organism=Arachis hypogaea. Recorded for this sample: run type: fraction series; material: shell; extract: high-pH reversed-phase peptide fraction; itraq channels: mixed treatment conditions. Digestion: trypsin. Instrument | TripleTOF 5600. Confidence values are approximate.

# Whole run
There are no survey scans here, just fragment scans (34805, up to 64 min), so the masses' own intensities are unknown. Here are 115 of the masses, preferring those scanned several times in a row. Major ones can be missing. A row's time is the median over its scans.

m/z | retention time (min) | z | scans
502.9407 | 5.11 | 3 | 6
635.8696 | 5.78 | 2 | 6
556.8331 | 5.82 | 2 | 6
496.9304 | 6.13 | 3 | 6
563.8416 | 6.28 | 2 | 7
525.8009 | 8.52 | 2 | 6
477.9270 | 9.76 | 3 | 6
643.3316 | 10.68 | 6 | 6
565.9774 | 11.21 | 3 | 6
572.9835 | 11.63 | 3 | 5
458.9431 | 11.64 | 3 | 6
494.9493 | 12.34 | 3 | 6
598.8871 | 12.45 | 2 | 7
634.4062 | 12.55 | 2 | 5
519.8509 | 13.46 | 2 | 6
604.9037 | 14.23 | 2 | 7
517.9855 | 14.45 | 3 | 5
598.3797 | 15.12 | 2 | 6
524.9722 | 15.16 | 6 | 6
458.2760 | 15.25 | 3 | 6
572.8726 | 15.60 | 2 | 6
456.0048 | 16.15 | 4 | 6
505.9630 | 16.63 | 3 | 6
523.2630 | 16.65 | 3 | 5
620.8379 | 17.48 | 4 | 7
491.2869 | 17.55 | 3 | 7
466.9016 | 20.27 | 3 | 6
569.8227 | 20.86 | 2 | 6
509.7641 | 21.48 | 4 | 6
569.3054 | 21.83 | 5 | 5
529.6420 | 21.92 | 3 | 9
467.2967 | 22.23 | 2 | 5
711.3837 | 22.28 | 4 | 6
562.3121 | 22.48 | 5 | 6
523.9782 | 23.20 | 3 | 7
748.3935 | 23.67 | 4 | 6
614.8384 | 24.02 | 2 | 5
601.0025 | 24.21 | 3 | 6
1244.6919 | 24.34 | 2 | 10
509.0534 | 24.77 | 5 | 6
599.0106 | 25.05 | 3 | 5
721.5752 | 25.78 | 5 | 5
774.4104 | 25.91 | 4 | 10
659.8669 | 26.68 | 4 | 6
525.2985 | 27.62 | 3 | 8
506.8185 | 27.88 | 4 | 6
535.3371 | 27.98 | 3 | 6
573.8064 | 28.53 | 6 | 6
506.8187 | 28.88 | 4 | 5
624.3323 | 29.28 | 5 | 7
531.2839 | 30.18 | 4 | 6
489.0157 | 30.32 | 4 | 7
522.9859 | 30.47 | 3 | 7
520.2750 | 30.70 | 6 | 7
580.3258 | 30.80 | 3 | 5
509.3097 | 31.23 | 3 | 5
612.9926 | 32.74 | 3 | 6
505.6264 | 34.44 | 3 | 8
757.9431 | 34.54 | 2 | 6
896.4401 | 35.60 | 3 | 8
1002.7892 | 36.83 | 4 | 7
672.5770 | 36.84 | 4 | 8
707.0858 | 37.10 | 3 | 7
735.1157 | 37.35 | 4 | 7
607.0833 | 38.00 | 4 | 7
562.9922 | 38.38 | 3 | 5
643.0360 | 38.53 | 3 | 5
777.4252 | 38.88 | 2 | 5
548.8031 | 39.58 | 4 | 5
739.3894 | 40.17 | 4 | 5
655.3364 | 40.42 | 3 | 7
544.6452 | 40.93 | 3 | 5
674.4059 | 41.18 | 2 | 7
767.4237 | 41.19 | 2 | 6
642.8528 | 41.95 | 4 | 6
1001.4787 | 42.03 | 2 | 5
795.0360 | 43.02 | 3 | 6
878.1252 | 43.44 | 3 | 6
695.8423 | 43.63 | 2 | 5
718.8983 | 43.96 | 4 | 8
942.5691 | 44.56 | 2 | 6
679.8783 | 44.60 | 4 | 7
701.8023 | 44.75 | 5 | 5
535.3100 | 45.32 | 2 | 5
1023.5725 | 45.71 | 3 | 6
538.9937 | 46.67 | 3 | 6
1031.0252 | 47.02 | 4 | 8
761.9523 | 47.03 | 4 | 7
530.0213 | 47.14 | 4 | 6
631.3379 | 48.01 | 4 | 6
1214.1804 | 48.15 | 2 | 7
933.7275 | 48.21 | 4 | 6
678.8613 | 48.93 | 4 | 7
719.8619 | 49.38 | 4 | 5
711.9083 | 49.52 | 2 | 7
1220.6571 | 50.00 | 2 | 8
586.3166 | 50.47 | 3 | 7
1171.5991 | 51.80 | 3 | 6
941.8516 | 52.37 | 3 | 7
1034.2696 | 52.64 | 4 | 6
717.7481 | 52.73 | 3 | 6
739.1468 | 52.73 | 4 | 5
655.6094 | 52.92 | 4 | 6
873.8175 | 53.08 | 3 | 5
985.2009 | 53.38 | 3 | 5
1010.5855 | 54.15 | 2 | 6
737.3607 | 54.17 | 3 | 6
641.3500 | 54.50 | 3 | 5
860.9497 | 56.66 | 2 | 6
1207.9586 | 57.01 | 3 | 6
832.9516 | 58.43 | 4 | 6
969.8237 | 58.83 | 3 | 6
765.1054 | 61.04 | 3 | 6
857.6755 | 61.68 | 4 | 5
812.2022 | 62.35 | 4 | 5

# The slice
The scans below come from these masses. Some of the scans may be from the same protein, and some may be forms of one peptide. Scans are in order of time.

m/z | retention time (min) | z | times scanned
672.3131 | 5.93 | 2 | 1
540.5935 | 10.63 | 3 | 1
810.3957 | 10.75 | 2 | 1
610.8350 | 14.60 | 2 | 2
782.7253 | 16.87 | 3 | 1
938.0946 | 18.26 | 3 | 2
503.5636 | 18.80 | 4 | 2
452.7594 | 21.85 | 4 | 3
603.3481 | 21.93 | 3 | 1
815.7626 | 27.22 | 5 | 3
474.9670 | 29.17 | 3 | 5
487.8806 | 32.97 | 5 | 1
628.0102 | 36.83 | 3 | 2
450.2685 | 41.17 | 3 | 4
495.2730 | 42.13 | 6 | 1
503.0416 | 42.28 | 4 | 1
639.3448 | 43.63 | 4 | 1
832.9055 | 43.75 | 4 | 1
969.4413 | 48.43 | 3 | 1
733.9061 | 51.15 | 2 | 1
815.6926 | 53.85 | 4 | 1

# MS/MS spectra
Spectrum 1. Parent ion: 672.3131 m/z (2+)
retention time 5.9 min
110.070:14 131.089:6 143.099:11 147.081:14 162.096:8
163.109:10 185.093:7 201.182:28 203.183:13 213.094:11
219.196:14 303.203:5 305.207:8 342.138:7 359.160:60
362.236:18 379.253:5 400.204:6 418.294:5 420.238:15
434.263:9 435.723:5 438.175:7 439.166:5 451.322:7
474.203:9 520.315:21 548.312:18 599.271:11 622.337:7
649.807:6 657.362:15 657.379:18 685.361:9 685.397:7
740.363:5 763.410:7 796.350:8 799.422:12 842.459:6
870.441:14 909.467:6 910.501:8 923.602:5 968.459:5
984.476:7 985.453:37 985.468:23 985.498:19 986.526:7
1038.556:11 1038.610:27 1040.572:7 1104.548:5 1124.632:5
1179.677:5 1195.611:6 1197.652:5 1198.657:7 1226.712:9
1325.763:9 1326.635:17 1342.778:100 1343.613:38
Assigned peaks: 359.160 y3; 362.236 b1; 548.312 b2; 685.361 b3; 799.422 b4; 400.204 b4^2; 870.441 b5; 435.723 b5^2; 985.468 b6; 599.271 b8^2; 968.459 b6-17; 520.315 a2; 657.379 a3; 1343.613 prec; 110.070 imm. H; 305.207 intact tag
Peptide call: (+304.21)-GWHNADPDQ (possible)
Protein: CHORD domain-containing protein (Ahy_B09g100176, A0A444XVZ1), if the peptide is right

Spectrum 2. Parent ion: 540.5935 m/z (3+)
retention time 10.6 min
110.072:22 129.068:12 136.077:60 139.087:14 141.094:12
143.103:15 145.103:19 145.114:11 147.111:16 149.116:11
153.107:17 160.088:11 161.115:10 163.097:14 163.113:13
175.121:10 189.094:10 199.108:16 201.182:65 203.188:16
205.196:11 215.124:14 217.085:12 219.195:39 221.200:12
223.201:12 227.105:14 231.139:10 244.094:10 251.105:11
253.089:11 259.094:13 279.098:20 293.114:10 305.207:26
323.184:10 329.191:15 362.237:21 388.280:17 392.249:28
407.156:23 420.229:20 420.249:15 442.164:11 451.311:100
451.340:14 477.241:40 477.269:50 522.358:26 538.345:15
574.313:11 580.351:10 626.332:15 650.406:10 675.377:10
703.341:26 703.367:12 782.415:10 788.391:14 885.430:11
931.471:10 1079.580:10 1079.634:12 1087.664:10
Assigned peaks: 451.311 y1; 522.358 y2; 650.406 y4; 279.098 b2; 442.164 b3; 251.105 a2; 244.094 int(DAG); 407.156 int(YEN); 136.077 imm. Y
Peptide call: YDYENVDAGAAK(+304.21) (likely)
Protein: phosphoglucomutase (alpha-D-glucose-1,6-bisphosphate-dependent) (Ahy_A05g022320, A0A444Z2W0), if the peptide is right

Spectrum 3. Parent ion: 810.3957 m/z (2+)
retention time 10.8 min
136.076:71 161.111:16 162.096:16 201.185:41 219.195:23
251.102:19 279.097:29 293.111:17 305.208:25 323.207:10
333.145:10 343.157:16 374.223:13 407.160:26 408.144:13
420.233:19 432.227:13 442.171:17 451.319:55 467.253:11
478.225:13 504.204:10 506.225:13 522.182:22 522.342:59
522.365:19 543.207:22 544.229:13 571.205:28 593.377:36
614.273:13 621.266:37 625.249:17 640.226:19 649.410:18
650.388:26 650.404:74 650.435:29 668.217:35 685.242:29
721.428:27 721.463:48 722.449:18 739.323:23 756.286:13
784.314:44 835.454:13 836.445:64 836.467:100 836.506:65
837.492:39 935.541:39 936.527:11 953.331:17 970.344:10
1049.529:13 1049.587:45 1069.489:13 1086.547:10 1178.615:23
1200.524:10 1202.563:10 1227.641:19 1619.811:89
Assigned peaks: 451.319 y1; 522.365 y2; 650.404 y4; 721.463 y5; 836.467 y6; 935.541 y7; 1049.587 y8; 1178.615 y9; 279.097 b2; 571.205 b4; 685.242 b5; 784.314 b6; 668.217 b5-17; 251.102 a2; 543.207 a4; 506.225 int(YENV); 522.182 int(DYEN); 136.076 imm. Y
Peptide call: YDYENVDAGAAK(+304.21) (confident)
Protein: phosphoglucomutase (alpha-D-glucose-1,6-bisphosphate-dependent) (Ahy_A05g022320, A0A444Z2W0)

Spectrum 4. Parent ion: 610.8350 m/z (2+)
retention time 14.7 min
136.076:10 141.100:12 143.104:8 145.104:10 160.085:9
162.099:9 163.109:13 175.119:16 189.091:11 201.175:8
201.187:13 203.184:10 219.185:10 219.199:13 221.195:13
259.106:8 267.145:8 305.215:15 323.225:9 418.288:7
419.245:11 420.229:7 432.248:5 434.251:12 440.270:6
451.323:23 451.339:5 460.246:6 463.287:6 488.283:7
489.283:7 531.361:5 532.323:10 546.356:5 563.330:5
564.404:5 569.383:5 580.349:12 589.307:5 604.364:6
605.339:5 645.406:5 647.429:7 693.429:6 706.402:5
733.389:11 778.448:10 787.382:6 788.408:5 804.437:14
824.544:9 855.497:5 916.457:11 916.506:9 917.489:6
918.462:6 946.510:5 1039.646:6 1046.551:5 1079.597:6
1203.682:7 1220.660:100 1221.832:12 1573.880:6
Assigned peaks: 175.119 y1; 788.408 y6; 546.356 b2; 804.437 b4; 1046.551 b6
Peptide call: (+304.21)-QIEELER (unlikely); or (+304.21)-EGLEAIER (unlikely)
The fragments do not clearly separate these candidates.

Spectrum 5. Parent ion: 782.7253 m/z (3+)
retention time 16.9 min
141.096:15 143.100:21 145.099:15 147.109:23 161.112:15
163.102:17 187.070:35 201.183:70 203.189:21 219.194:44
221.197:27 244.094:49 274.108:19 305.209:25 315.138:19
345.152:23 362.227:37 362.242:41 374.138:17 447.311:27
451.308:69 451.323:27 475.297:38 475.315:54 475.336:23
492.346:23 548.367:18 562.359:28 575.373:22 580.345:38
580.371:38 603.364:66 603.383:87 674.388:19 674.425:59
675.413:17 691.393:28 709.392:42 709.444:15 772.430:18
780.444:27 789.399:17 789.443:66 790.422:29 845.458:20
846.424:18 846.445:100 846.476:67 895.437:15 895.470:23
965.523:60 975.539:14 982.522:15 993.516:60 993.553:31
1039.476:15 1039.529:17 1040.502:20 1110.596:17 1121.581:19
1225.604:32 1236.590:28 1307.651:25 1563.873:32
Assigned peaks: 451.323 y1; 580.371 y2; 709.392 y3; 780.444 y4; 895.470 y5; 1039.529 y7; 1225.604 y9; 475.315 b2; 603.383 b3; 674.425 b4; 789.443 b5; 846.476 b6; 993.516 b7; 1121.581 b8; 1307.651 b10; 562.359 y2-18; 691.393 y3-18; 772.430 b5-17; 975.539 b7-18; 575.373 a3; 244.094 int(ADG)
Peptide call: (+304.21)-GLQADGFQDAGSDAEEK(+304.21) (confident)
Protein: SEC7 domain-containing protein (Ahy_B04g068880, A0A444ZAW5)

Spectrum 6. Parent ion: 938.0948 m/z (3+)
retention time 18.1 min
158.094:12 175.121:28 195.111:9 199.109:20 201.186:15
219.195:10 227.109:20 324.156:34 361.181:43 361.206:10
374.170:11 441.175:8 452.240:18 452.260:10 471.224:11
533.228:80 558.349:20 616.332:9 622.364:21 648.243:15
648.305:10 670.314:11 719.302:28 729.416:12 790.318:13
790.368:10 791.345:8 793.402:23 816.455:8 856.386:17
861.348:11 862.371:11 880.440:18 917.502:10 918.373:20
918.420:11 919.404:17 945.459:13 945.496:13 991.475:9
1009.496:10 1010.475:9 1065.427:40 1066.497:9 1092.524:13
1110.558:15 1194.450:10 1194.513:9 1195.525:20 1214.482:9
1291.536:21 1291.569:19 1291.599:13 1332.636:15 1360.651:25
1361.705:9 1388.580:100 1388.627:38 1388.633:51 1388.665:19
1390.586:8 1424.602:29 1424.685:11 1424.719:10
Assigned peaks: 175.121 y1; 361.181 y3; 533.228 y5; 719.302 y7; 790.318 y8; 918.373 y10; 1194.513 y12; 1291.569 y13; 1388.627 y14; 452.240 b1; 622.364 b3; 793.402 b5; 880.440 b6; 1009.496 b7; 1110.558 b8; 1424.685 b11; 158.094 y1-17; 816.455 b6-64; 945.496 b7-64; 991.475 b7-18; 1092.524 b8-18; 324.156 int(EPP); 374.170 int(PEF); 471.224 int(PPEF)
Peptide call: (+304.21)-M(+15.99)GLGNSETQGEPPEFGAAADGDADR (confident)
Protein: phosphoglucomutase (alpha-D-glucose-1,6-bisphosphate-dependent) (Ahy_A05g022320, A0A444Z2W0)

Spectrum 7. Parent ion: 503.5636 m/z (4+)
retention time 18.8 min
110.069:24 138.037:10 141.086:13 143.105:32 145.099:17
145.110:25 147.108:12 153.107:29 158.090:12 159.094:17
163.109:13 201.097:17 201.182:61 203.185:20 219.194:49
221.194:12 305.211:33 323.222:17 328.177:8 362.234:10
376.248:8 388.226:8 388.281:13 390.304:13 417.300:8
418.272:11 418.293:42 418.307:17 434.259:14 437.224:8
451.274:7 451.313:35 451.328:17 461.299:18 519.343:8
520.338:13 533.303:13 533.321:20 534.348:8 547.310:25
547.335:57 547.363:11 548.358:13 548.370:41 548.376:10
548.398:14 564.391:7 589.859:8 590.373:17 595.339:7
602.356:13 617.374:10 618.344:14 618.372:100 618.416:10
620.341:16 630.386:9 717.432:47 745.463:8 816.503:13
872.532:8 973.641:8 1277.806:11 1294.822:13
Assigned peaks: 451.313 y1; 548.370 y2; 534.348 y4^2; 1294.822 y6; 418.293 b1; 547.335 b2; 618.372 b3; 717.432 b4; 816.503 b5; 589.859 y5-17^2; 1277.806 y6-17; 390.304 a1; 519.343 a2; 590.373 a3; 305.211 intact tag
Peptide call: (+304.21)-IEAVVQSK(+304.21)PK(+304.21) (confident)
Protein: Probable voltage-gated potassium channel subunit beta (Ahy_B02g059790, A0A445AHB6)

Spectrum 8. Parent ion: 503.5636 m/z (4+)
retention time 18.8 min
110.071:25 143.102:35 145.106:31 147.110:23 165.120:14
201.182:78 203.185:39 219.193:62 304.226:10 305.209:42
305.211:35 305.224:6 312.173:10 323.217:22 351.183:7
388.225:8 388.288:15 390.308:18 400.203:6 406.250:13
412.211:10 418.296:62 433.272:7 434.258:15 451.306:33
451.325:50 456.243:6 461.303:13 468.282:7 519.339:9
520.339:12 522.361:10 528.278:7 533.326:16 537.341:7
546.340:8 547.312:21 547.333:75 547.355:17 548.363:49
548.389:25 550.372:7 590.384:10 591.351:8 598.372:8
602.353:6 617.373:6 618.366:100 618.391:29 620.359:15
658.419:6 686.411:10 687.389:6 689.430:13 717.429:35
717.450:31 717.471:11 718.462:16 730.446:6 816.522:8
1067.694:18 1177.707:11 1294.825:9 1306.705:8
Same precursor as scan 7 and at about the same time. Shared peaks include that scan's b1, b2, b3, b4, b5, y2 and y6.
Assigned peaks: 451.325 y1; 548.363 y2; 1067.694 y4; 1294.825 y6; 418.296 b1; 547.333 b2; 618.366 b3; 717.450 b4; 816.522 b5; 390.308 a1; 519.339 a2; 590.384 a3; 305.211 intact tag
Peptide call: (+304.21)-IEAVVQSK(+304.21)PK(+304.21) (confident)
Protein: Probable voltage-gated potassium channel subunit beta (Ahy_B02g059790, A0A445AHB6)

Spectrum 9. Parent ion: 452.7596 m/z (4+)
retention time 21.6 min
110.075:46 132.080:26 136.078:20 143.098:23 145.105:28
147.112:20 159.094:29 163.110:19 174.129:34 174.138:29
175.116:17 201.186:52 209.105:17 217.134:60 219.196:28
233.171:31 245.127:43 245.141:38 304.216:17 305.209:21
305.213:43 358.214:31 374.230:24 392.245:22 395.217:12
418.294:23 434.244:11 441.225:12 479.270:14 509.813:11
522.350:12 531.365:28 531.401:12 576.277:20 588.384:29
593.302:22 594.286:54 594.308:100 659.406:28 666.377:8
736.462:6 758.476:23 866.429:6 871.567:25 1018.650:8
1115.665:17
Assigned peaks: 588.384 y2; 659.406 y3; 758.476 y4; 871.567 y5; 1018.650 y6; 509.813 y6^2; 392.245 b1; 479.270 b2; 594.308 b3; 358.214 int(PFI); 305.213 intact tag
Peptide call: (+304.21)-SSDVPFIVAHK(+304.21) (confident)
Protein: Translocon-associated protein subunit beta (Ahy_A06g029562, A0A445CTT8)

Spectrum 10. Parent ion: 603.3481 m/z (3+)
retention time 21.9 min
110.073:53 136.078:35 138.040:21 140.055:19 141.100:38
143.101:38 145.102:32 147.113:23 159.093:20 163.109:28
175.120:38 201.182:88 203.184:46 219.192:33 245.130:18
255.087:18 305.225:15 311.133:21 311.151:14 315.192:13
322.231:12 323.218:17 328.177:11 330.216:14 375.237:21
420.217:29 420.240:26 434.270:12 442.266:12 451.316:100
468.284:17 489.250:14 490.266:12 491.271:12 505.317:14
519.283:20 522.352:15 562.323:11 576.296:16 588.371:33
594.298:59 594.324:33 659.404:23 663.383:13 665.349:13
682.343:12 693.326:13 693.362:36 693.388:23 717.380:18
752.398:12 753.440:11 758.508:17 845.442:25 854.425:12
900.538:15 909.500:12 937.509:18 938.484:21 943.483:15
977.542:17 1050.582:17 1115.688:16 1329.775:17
The same neutral mass as scan 9, in a different charge state and at about the same time. Shared peaks include scan 9's b3, y2 and y3.
Assigned peaks: 451.316 y1; 588.371 y2; 659.404 y3; 330.216 y3^2; 1115.688 y7; 1329.775 y9; 594.298 b3; 693.362 b4; 937.509 b6; 1050.582 b7; 576.296 b3-18; 909.500 a6; 110.073 imm. H
Peptide call: (+304.21)-SSDVPFIVAHK(+304.21) (confident)
Protein: Translocon-associated protein subunit beta (Ahy_A06g029562, A0A445CTT8)

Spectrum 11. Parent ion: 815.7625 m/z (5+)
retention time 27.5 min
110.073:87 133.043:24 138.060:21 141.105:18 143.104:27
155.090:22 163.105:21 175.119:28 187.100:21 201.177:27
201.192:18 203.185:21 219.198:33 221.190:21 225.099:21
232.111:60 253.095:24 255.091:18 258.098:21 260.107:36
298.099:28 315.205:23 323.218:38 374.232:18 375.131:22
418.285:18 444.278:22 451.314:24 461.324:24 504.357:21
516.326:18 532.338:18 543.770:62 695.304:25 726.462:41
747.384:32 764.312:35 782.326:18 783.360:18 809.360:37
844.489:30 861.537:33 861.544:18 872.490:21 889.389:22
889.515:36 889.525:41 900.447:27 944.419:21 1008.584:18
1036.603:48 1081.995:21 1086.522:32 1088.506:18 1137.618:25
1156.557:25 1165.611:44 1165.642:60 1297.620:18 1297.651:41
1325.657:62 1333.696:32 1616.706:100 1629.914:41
Assigned peaks: nothing assigned
Peptide call: unidentified

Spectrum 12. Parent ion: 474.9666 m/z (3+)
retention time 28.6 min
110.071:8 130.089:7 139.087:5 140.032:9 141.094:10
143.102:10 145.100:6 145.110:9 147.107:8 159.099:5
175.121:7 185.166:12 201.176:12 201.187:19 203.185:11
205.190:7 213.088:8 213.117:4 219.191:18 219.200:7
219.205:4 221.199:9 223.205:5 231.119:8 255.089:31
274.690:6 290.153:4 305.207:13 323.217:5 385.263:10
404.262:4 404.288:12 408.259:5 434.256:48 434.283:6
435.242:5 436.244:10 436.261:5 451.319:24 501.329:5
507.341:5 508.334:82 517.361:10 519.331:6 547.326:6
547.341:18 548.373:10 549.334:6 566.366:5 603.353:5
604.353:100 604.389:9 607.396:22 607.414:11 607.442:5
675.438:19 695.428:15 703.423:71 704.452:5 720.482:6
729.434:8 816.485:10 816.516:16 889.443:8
Assigned peaks: 451.319 y1; 548.373 y2; 274.690 y2^2; 517.361 b2; 816.516 b5
Peptide call: (+304.21)-VIDALGPK(+304.21) isolated at M+2 (probable)
Protein: glyoxylate reductase (NADP(+)) (Ahy_A07g037332, A0A445CIE8)

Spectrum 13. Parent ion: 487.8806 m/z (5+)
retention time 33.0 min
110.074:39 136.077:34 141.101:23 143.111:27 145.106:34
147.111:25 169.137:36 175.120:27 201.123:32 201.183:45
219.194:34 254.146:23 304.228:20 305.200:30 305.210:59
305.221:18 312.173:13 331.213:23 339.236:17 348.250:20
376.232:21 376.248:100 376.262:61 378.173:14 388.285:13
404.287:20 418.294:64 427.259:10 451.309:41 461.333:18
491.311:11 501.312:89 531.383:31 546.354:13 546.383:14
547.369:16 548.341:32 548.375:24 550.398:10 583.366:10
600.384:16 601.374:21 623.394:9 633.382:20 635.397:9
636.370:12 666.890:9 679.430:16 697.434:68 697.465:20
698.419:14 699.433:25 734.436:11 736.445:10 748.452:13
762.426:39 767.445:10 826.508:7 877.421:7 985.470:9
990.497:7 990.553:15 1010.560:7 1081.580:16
Assigned peaks: nothing assigned
Peptide call: no reliable match

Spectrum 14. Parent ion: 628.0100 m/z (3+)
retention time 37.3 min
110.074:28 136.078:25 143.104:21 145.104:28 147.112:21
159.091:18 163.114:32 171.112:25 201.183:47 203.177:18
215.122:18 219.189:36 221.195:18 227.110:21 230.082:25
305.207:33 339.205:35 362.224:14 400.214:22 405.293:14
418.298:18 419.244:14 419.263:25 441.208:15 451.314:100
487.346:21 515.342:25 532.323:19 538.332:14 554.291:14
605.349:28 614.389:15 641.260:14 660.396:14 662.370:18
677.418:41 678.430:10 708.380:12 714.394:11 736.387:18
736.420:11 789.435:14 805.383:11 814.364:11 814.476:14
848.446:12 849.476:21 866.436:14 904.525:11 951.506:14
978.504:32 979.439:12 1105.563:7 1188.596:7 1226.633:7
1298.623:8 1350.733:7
Assigned peaks: 451.314 y1; 677.418 y3; 339.205 y3^2; 904.525 y5; 419.263 b1; 736.387 b3; 849.476 b4; 978.504 b5; 660.396 y3-17; 1188.596 b7-17; 708.380 a3; 159.091 imm. W
Peptide call: (+304.21)-NWMLELNPEK(+304.21) (likely)
Protein: Phosphatidylinositol-specific phospholipase C X domain-containing protein (Ahy_B08g092659, A0A444Y4K1), if the peptide is right

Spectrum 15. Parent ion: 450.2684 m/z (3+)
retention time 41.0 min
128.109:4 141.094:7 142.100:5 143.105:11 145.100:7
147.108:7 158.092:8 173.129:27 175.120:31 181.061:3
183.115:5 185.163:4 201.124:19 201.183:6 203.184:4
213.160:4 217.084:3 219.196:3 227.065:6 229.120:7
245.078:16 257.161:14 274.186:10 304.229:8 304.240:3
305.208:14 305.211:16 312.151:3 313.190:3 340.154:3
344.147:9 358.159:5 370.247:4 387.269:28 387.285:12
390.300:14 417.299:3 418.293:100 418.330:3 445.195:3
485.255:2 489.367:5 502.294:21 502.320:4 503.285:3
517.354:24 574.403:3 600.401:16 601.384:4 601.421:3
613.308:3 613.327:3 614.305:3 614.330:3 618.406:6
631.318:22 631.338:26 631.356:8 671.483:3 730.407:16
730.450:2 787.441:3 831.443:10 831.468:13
Assigned peaks: 175.120 y1; 274.186 y2; 387.269 y3; 502.294 y4; 631.338 y5; 730.407 y6; 831.468 y7; 418.293 b1; 618.406 b3; 158.092 y1-17; 257.161 y2-17; 370.247 y3-17; 613.327 y5-18; 614.305 y5-17; 600.401 b3-18; 390.300 a1; 489.367 a2; 173.129 int(VT-28); 185.163 int(IV-28); 201.124 int(VT); 213.160 int(IV); 229.120 int(VE); 344.147 int(VED); 358.159 int(EDI); 305.211 intact tag; 614.330 y5-18 iso1
Peptide call: (+304.21)-LVTVEDIVR isolated at M+1 (confident)
Protein: phosphoglucomutase (alpha-D-glucose-1,6-bisphosphate-dependent) (Ahy_A05g022320, A0A444Z2W0)

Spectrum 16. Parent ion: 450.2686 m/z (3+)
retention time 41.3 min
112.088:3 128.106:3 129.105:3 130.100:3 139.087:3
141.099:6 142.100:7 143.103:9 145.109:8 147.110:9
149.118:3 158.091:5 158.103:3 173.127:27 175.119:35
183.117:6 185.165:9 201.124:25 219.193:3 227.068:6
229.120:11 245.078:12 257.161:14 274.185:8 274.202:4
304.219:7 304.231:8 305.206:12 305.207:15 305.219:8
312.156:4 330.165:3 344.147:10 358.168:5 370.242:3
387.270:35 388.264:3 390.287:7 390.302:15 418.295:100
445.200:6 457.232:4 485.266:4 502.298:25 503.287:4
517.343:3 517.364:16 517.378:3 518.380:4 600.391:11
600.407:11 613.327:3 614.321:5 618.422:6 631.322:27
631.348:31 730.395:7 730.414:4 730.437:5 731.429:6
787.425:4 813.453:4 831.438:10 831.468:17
Assigned peaks: 175.119 y1; 274.185 y2; 387.270 y3; 502.298 y4; 631.348 y5; 730.414 y6; 831.468 y7; 418.295 b1; 517.364 b2; 618.422 b3; 158.091 y1-17; 257.161 y2-17; 370.242 y3-17; 485.266 y4-17; 613.327 y5-18; 614.321 y5-17; 813.453 y7-18; 600.407 b3-18; 390.302 a1; 173.127 int(VT-28); 201.124 int(VT); 227.068 int(ED-18); 229.120 int(VE); 245.078 int(ED); 312.156 int(TVE-18); 330.165 int(TVE); 344.147 int(VED); 457.232 int(VEDI); 112.088 imm. R-17
Peptide call: (+304.21)-LVTVEDIVR isolated at M+1 (confident)
Protein: phosphoglucomutase (alpha-D-glucose-1,6-bisphosphate-dependent) (Ahy_A05g022320, A0A444Z2W0)

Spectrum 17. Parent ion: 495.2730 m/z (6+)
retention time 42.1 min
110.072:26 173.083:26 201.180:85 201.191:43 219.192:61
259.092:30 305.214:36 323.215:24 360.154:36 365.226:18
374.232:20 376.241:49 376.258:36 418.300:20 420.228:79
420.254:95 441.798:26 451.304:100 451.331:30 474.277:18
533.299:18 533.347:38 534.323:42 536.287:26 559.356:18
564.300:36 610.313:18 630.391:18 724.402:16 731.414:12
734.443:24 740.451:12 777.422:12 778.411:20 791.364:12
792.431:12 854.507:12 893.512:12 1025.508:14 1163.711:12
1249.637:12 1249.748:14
Assigned peaks: nothing assigned
Peptide call: unidentified

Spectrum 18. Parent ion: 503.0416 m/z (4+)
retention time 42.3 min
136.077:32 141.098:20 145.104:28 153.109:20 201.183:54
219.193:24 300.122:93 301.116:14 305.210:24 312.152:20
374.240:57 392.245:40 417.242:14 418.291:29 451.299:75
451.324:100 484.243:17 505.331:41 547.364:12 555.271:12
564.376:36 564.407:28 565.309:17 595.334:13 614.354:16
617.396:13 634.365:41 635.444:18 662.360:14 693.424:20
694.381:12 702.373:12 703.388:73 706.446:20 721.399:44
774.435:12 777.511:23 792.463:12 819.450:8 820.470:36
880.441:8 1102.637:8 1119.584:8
Assigned peaks: 451.324 y1; 564.407 y2; 635.444 y3; 777.511 y5; 392.245 b1; 505.331 b2; 634.365 b3; 721.399 b4; 820.470 b5; 1119.584 b8; 703.388 b4-18; 484.243 int(PSDLA); 305.210 intact tag
Peptide call: (+304.21)-SLESVPSDLAAAIK(+304.21) (confident)
Protein: Protein RETICULATA-RELATED 4 (Ahy_A03g016162, A0A445E2M9)

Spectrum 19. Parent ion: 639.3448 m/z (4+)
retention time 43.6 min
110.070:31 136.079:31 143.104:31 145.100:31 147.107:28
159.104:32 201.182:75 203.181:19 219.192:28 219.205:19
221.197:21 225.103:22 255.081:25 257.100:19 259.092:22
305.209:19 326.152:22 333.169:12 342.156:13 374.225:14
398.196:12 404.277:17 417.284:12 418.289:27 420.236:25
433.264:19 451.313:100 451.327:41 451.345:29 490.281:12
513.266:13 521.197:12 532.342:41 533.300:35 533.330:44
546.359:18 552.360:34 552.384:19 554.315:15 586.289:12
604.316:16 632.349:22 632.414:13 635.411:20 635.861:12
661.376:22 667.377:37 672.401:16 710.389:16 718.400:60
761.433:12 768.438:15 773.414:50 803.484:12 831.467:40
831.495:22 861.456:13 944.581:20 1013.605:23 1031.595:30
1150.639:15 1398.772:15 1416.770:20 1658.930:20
Assigned peaks: 451.313 y1; 552.360 y2; 418.289 b1; 533.330 b2; 661.376 b4; 718.400 b5; 831.495 b6; 944.581 b7; 1031.595 b8; 1416.770 b11; 773.414 b12^2; 1658.930 b13; 1013.605 b8-18; 1150.639 b9-18; 1398.772 b11-18; 803.484 a6; 110.070 imm. H; 305.209 intact tag
Peptide call: (+304.21)-LDAGGILSHTFELETNTK(+304.21) (confident)
Protein: Translocon-associated protein subunit beta (Ahy_A06g029562, A0A445CTT8)

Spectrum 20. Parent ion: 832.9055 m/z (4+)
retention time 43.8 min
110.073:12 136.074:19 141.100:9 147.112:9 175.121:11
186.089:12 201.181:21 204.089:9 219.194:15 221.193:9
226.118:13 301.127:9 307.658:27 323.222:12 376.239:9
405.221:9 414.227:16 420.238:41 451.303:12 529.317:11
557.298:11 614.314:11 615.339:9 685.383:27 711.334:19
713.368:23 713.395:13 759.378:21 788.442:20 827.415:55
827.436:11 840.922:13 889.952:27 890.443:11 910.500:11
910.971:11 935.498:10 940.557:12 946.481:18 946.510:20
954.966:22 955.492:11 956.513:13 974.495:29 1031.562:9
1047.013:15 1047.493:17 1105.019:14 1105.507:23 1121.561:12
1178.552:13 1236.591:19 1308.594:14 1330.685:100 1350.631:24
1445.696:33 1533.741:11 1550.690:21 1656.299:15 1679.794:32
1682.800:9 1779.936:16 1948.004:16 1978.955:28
Assigned peaks: 175.121 y1; 788.442 y7; 1330.685 y12; 1445.696 y13; 1679.794 y15; 889.952 y16^2; 1978.955 y18; 1047.013 y19^2; 1308.594 y23^2; 420.238 b1; 557.298 b2; 614.314 b3; 307.658 b3^2; 713.395 b4; 827.436 b5; 414.227 b5^2; 974.495 b6; 1121.561 b7; 1236.591 b8; 1350.631 b9; 711.334 b10^2; 1550.690 b11; 405.221 b5-18^2; 186.089 int(NA); 110.073 imm. H; 136.074 imm. Y
Peptide call: (+304.21)-DHGVNFFDNAEVYAN(+0.98)GRAEEIMGQAIR (probable)
Protein: Probable voltage-gated potassium channel subunit beta (Ahy_B02g059790, A0A445AHB6)

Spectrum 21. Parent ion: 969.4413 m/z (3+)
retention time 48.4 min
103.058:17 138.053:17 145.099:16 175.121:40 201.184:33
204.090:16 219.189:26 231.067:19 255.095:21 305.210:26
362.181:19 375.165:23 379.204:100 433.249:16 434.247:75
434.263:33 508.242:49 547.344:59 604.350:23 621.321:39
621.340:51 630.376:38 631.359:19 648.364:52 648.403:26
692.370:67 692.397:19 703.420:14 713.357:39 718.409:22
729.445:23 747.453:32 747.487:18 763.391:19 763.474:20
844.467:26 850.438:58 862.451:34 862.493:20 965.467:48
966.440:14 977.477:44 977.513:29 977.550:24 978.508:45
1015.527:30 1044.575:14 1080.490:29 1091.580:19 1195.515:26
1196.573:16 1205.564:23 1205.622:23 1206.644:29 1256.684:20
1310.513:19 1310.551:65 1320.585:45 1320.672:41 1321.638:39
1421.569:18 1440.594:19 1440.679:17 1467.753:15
Assigned peaks: 175.121 y1; 379.204 y3; 508.242 y4; 621.340 y5; 692.370 y6; 850.438 y8; 965.467 y9; 1080.490 y10; 1195.515 y11; 1310.551 y12; 434.247 b1; 547.344 b2; 747.453 b4; 862.493 b5; 977.513 b6; 1205.622 b8; 1320.672 b9; 362.181 y3-17; 1421.569 y13-18; 630.376 b3-18; 729.445 b4-18; 844.467 b5-18; 305.210 intact tag
Peptide call: (+304.21)-ELTVDDIDDFEDDDDSAALEGFR (confident)
Protein: MHD1 domain-containing protein (Ahy_B08g089972, A0A444XZA6)

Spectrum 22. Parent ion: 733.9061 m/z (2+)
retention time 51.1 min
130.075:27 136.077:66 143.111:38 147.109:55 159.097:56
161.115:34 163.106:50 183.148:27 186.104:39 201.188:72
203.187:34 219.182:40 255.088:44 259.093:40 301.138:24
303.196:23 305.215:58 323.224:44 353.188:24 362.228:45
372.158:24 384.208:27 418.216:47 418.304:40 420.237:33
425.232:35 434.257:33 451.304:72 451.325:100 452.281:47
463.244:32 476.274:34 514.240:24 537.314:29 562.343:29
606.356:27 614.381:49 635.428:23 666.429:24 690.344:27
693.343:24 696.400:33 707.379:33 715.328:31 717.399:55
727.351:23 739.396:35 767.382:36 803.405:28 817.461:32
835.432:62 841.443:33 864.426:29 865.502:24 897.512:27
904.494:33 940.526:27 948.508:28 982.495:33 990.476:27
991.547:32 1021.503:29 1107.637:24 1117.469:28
Assigned peaks: nothing assigned
Peptide call: unknown

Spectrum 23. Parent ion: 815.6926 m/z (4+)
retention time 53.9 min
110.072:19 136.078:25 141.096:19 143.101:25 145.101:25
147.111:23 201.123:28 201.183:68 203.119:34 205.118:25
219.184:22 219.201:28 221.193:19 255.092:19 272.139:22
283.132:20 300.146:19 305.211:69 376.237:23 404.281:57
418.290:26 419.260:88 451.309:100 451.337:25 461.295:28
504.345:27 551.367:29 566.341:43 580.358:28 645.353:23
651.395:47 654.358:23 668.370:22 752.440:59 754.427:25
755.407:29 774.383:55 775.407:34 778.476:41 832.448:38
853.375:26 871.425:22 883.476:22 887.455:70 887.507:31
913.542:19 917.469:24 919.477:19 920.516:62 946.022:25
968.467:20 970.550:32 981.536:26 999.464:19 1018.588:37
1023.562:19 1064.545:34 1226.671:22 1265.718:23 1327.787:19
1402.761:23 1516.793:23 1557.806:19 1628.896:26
Assigned peaks: 580.358 y2; 651.395 y3; 752.440 y4; 404.281 b1; 778.476 b4; 1265.718 b8; 1402.761 b9; 1516.793 b10; 832.448 b11^2; 946.022 b13^2; 981.536 b14^2; 920.516 y14-18^2; 110.072 imm. H; 136.078 imm. Y; 305.211 intact tag
Peptide call: (+304.21)-VFVQPNYLHNFVQATFNALTAEK(+304.21) (confident)
Protein: phosphoglucomutase (alpha-D-glucose-1,6-bisphosphate-dependent) (Ahy_A05g022320, A0A444Z2W0)

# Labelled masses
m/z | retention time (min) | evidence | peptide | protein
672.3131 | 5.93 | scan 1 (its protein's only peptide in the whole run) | (+304.21)-GWHNADPDQ (uncertain) | CHORD domain-containing protein (A0A444XVZ1), if the peptide is right (rests on one peptide)
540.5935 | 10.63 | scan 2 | YDYENVDAGAAK(+304.21) (uncertain) | phosphoglucomutase (alpha-D-glucose-1,6-bisphosphate-dependent) (A0A444Z2W0), if the peptide is right
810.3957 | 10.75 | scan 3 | YDYENVDAGAAK(+304.21) | phosphoglucomutase (alpha-D-glucose-1,6-bisphosphate-dependent) (A0A444Z2W0)
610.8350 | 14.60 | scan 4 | (+304.21)-QIEELER (only a guess) | -
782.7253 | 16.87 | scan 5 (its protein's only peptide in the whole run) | (+304.21)-GLQADGFQDAGSDAEEK(+304.21) | SEC7 domain-containing protein (A0A444ZAW5) (rests on one peptide)
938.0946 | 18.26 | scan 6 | (+304.21)-M(+15.99)GLGNSETQGEPPEFGAAADGDADR | phosphoglucomutase (alpha-D-glucose-1,6-bisphosphate-dependent) (A0A444Z2W0)
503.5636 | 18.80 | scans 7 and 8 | (+304.21)-IEAVVQSK(+304.21)PK(+304.21) | Probable voltage-gated potassium channel subunit beta (A0A445AHB6)
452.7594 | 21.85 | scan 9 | (+304.21)-SSDVPFIVAHK(+304.21) | Translocon-associated protein subunit beta (A0A445CTT8)
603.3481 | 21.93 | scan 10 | (+304.21)-SSDVPFIVAHK(+304.21) | Translocon-associated protein subunit beta (A0A445CTT8)
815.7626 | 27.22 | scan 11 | unknown | -
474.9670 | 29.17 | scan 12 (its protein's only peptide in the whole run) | (+304.21)-VIDALGPK(+304.21) isolated at M+2 | glyoxylate reductase (NADP(+)) (A0A445CIE8) (rests on one peptide)
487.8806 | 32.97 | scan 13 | unknown | -
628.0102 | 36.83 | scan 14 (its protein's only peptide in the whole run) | (+304.21)-NWMLELNPEK(+304.21) (uncertain) | Phosphatidylinositol-specific phospholipase C X domain-containing protein (A0A444Y4K1), if the peptide is right (rests on one peptide)
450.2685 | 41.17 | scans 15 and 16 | (+304.21)-LVTVEDIVR isolated at M+1 | phosphoglucomutase (alpha-D-glucose-1,6-bisphosphate-dependent) (A0A444Z2W0)
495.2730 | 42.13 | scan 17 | unknown | -
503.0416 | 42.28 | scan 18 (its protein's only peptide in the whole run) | (+304.21)-SLESVPSDLAAAIK(+304.21) | Protein RETICULATA-RELATED 4 (A0A445E2M9) (rests on one peptide)
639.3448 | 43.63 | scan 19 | (+304.21)-LDAGGILSHTFELETNTK(+304.21) | Translocon-associated protein subunit beta (A0A445CTT8)
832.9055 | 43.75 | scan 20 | (+304.21)-DHGVNFFDNAEVYAN(+0.98)GRAEEIMGQAIR | Probable voltage-gated potassium channel subunit beta (A0A445AHB6)
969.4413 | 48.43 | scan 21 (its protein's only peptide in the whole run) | (+304.21)-ELTVDDIDDFEDDDDSAALEGFR | MHD1 domain-containing protein (A0A444XZA6) (rests on one peptide)
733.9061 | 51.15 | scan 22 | unknown | -
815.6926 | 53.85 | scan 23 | (+304.21)-VFVQPNYLHNFVQATFNALTAEK(+304.21) | phosphoglucomutase (alpha-D-glucose-1,6-bisphosphate-dependent) (A0A444Z2W0)

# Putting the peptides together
- Scans 3, 6, 15, 16 and 23: 4 peptides of phosphoglucomutase (alpha-D-glucose-1,6-bisphosphate-dependent) (Ahy_A05g022320, A0A444Z2W0). These scans cover residues 30-52, 281-305, 425-433 and 447-458 of its 582 residues. Scan 2 may belong here too.
- Scans 7, 8 and 20: 2 peptides of Probable voltage-gated potassium channel subunit beta (Ahy_B02g059790, A0A445AHB6). These scans cover residues 44-70 and 315-324 of its 330 residues.
- Scans 9, 10 and 19: 2 peptides of Translocon-associated protein subunit beta (Ahy_A06g029562, A0A445CTT8). These scans cover residues 26-36 and 93-110 of its 195 residues.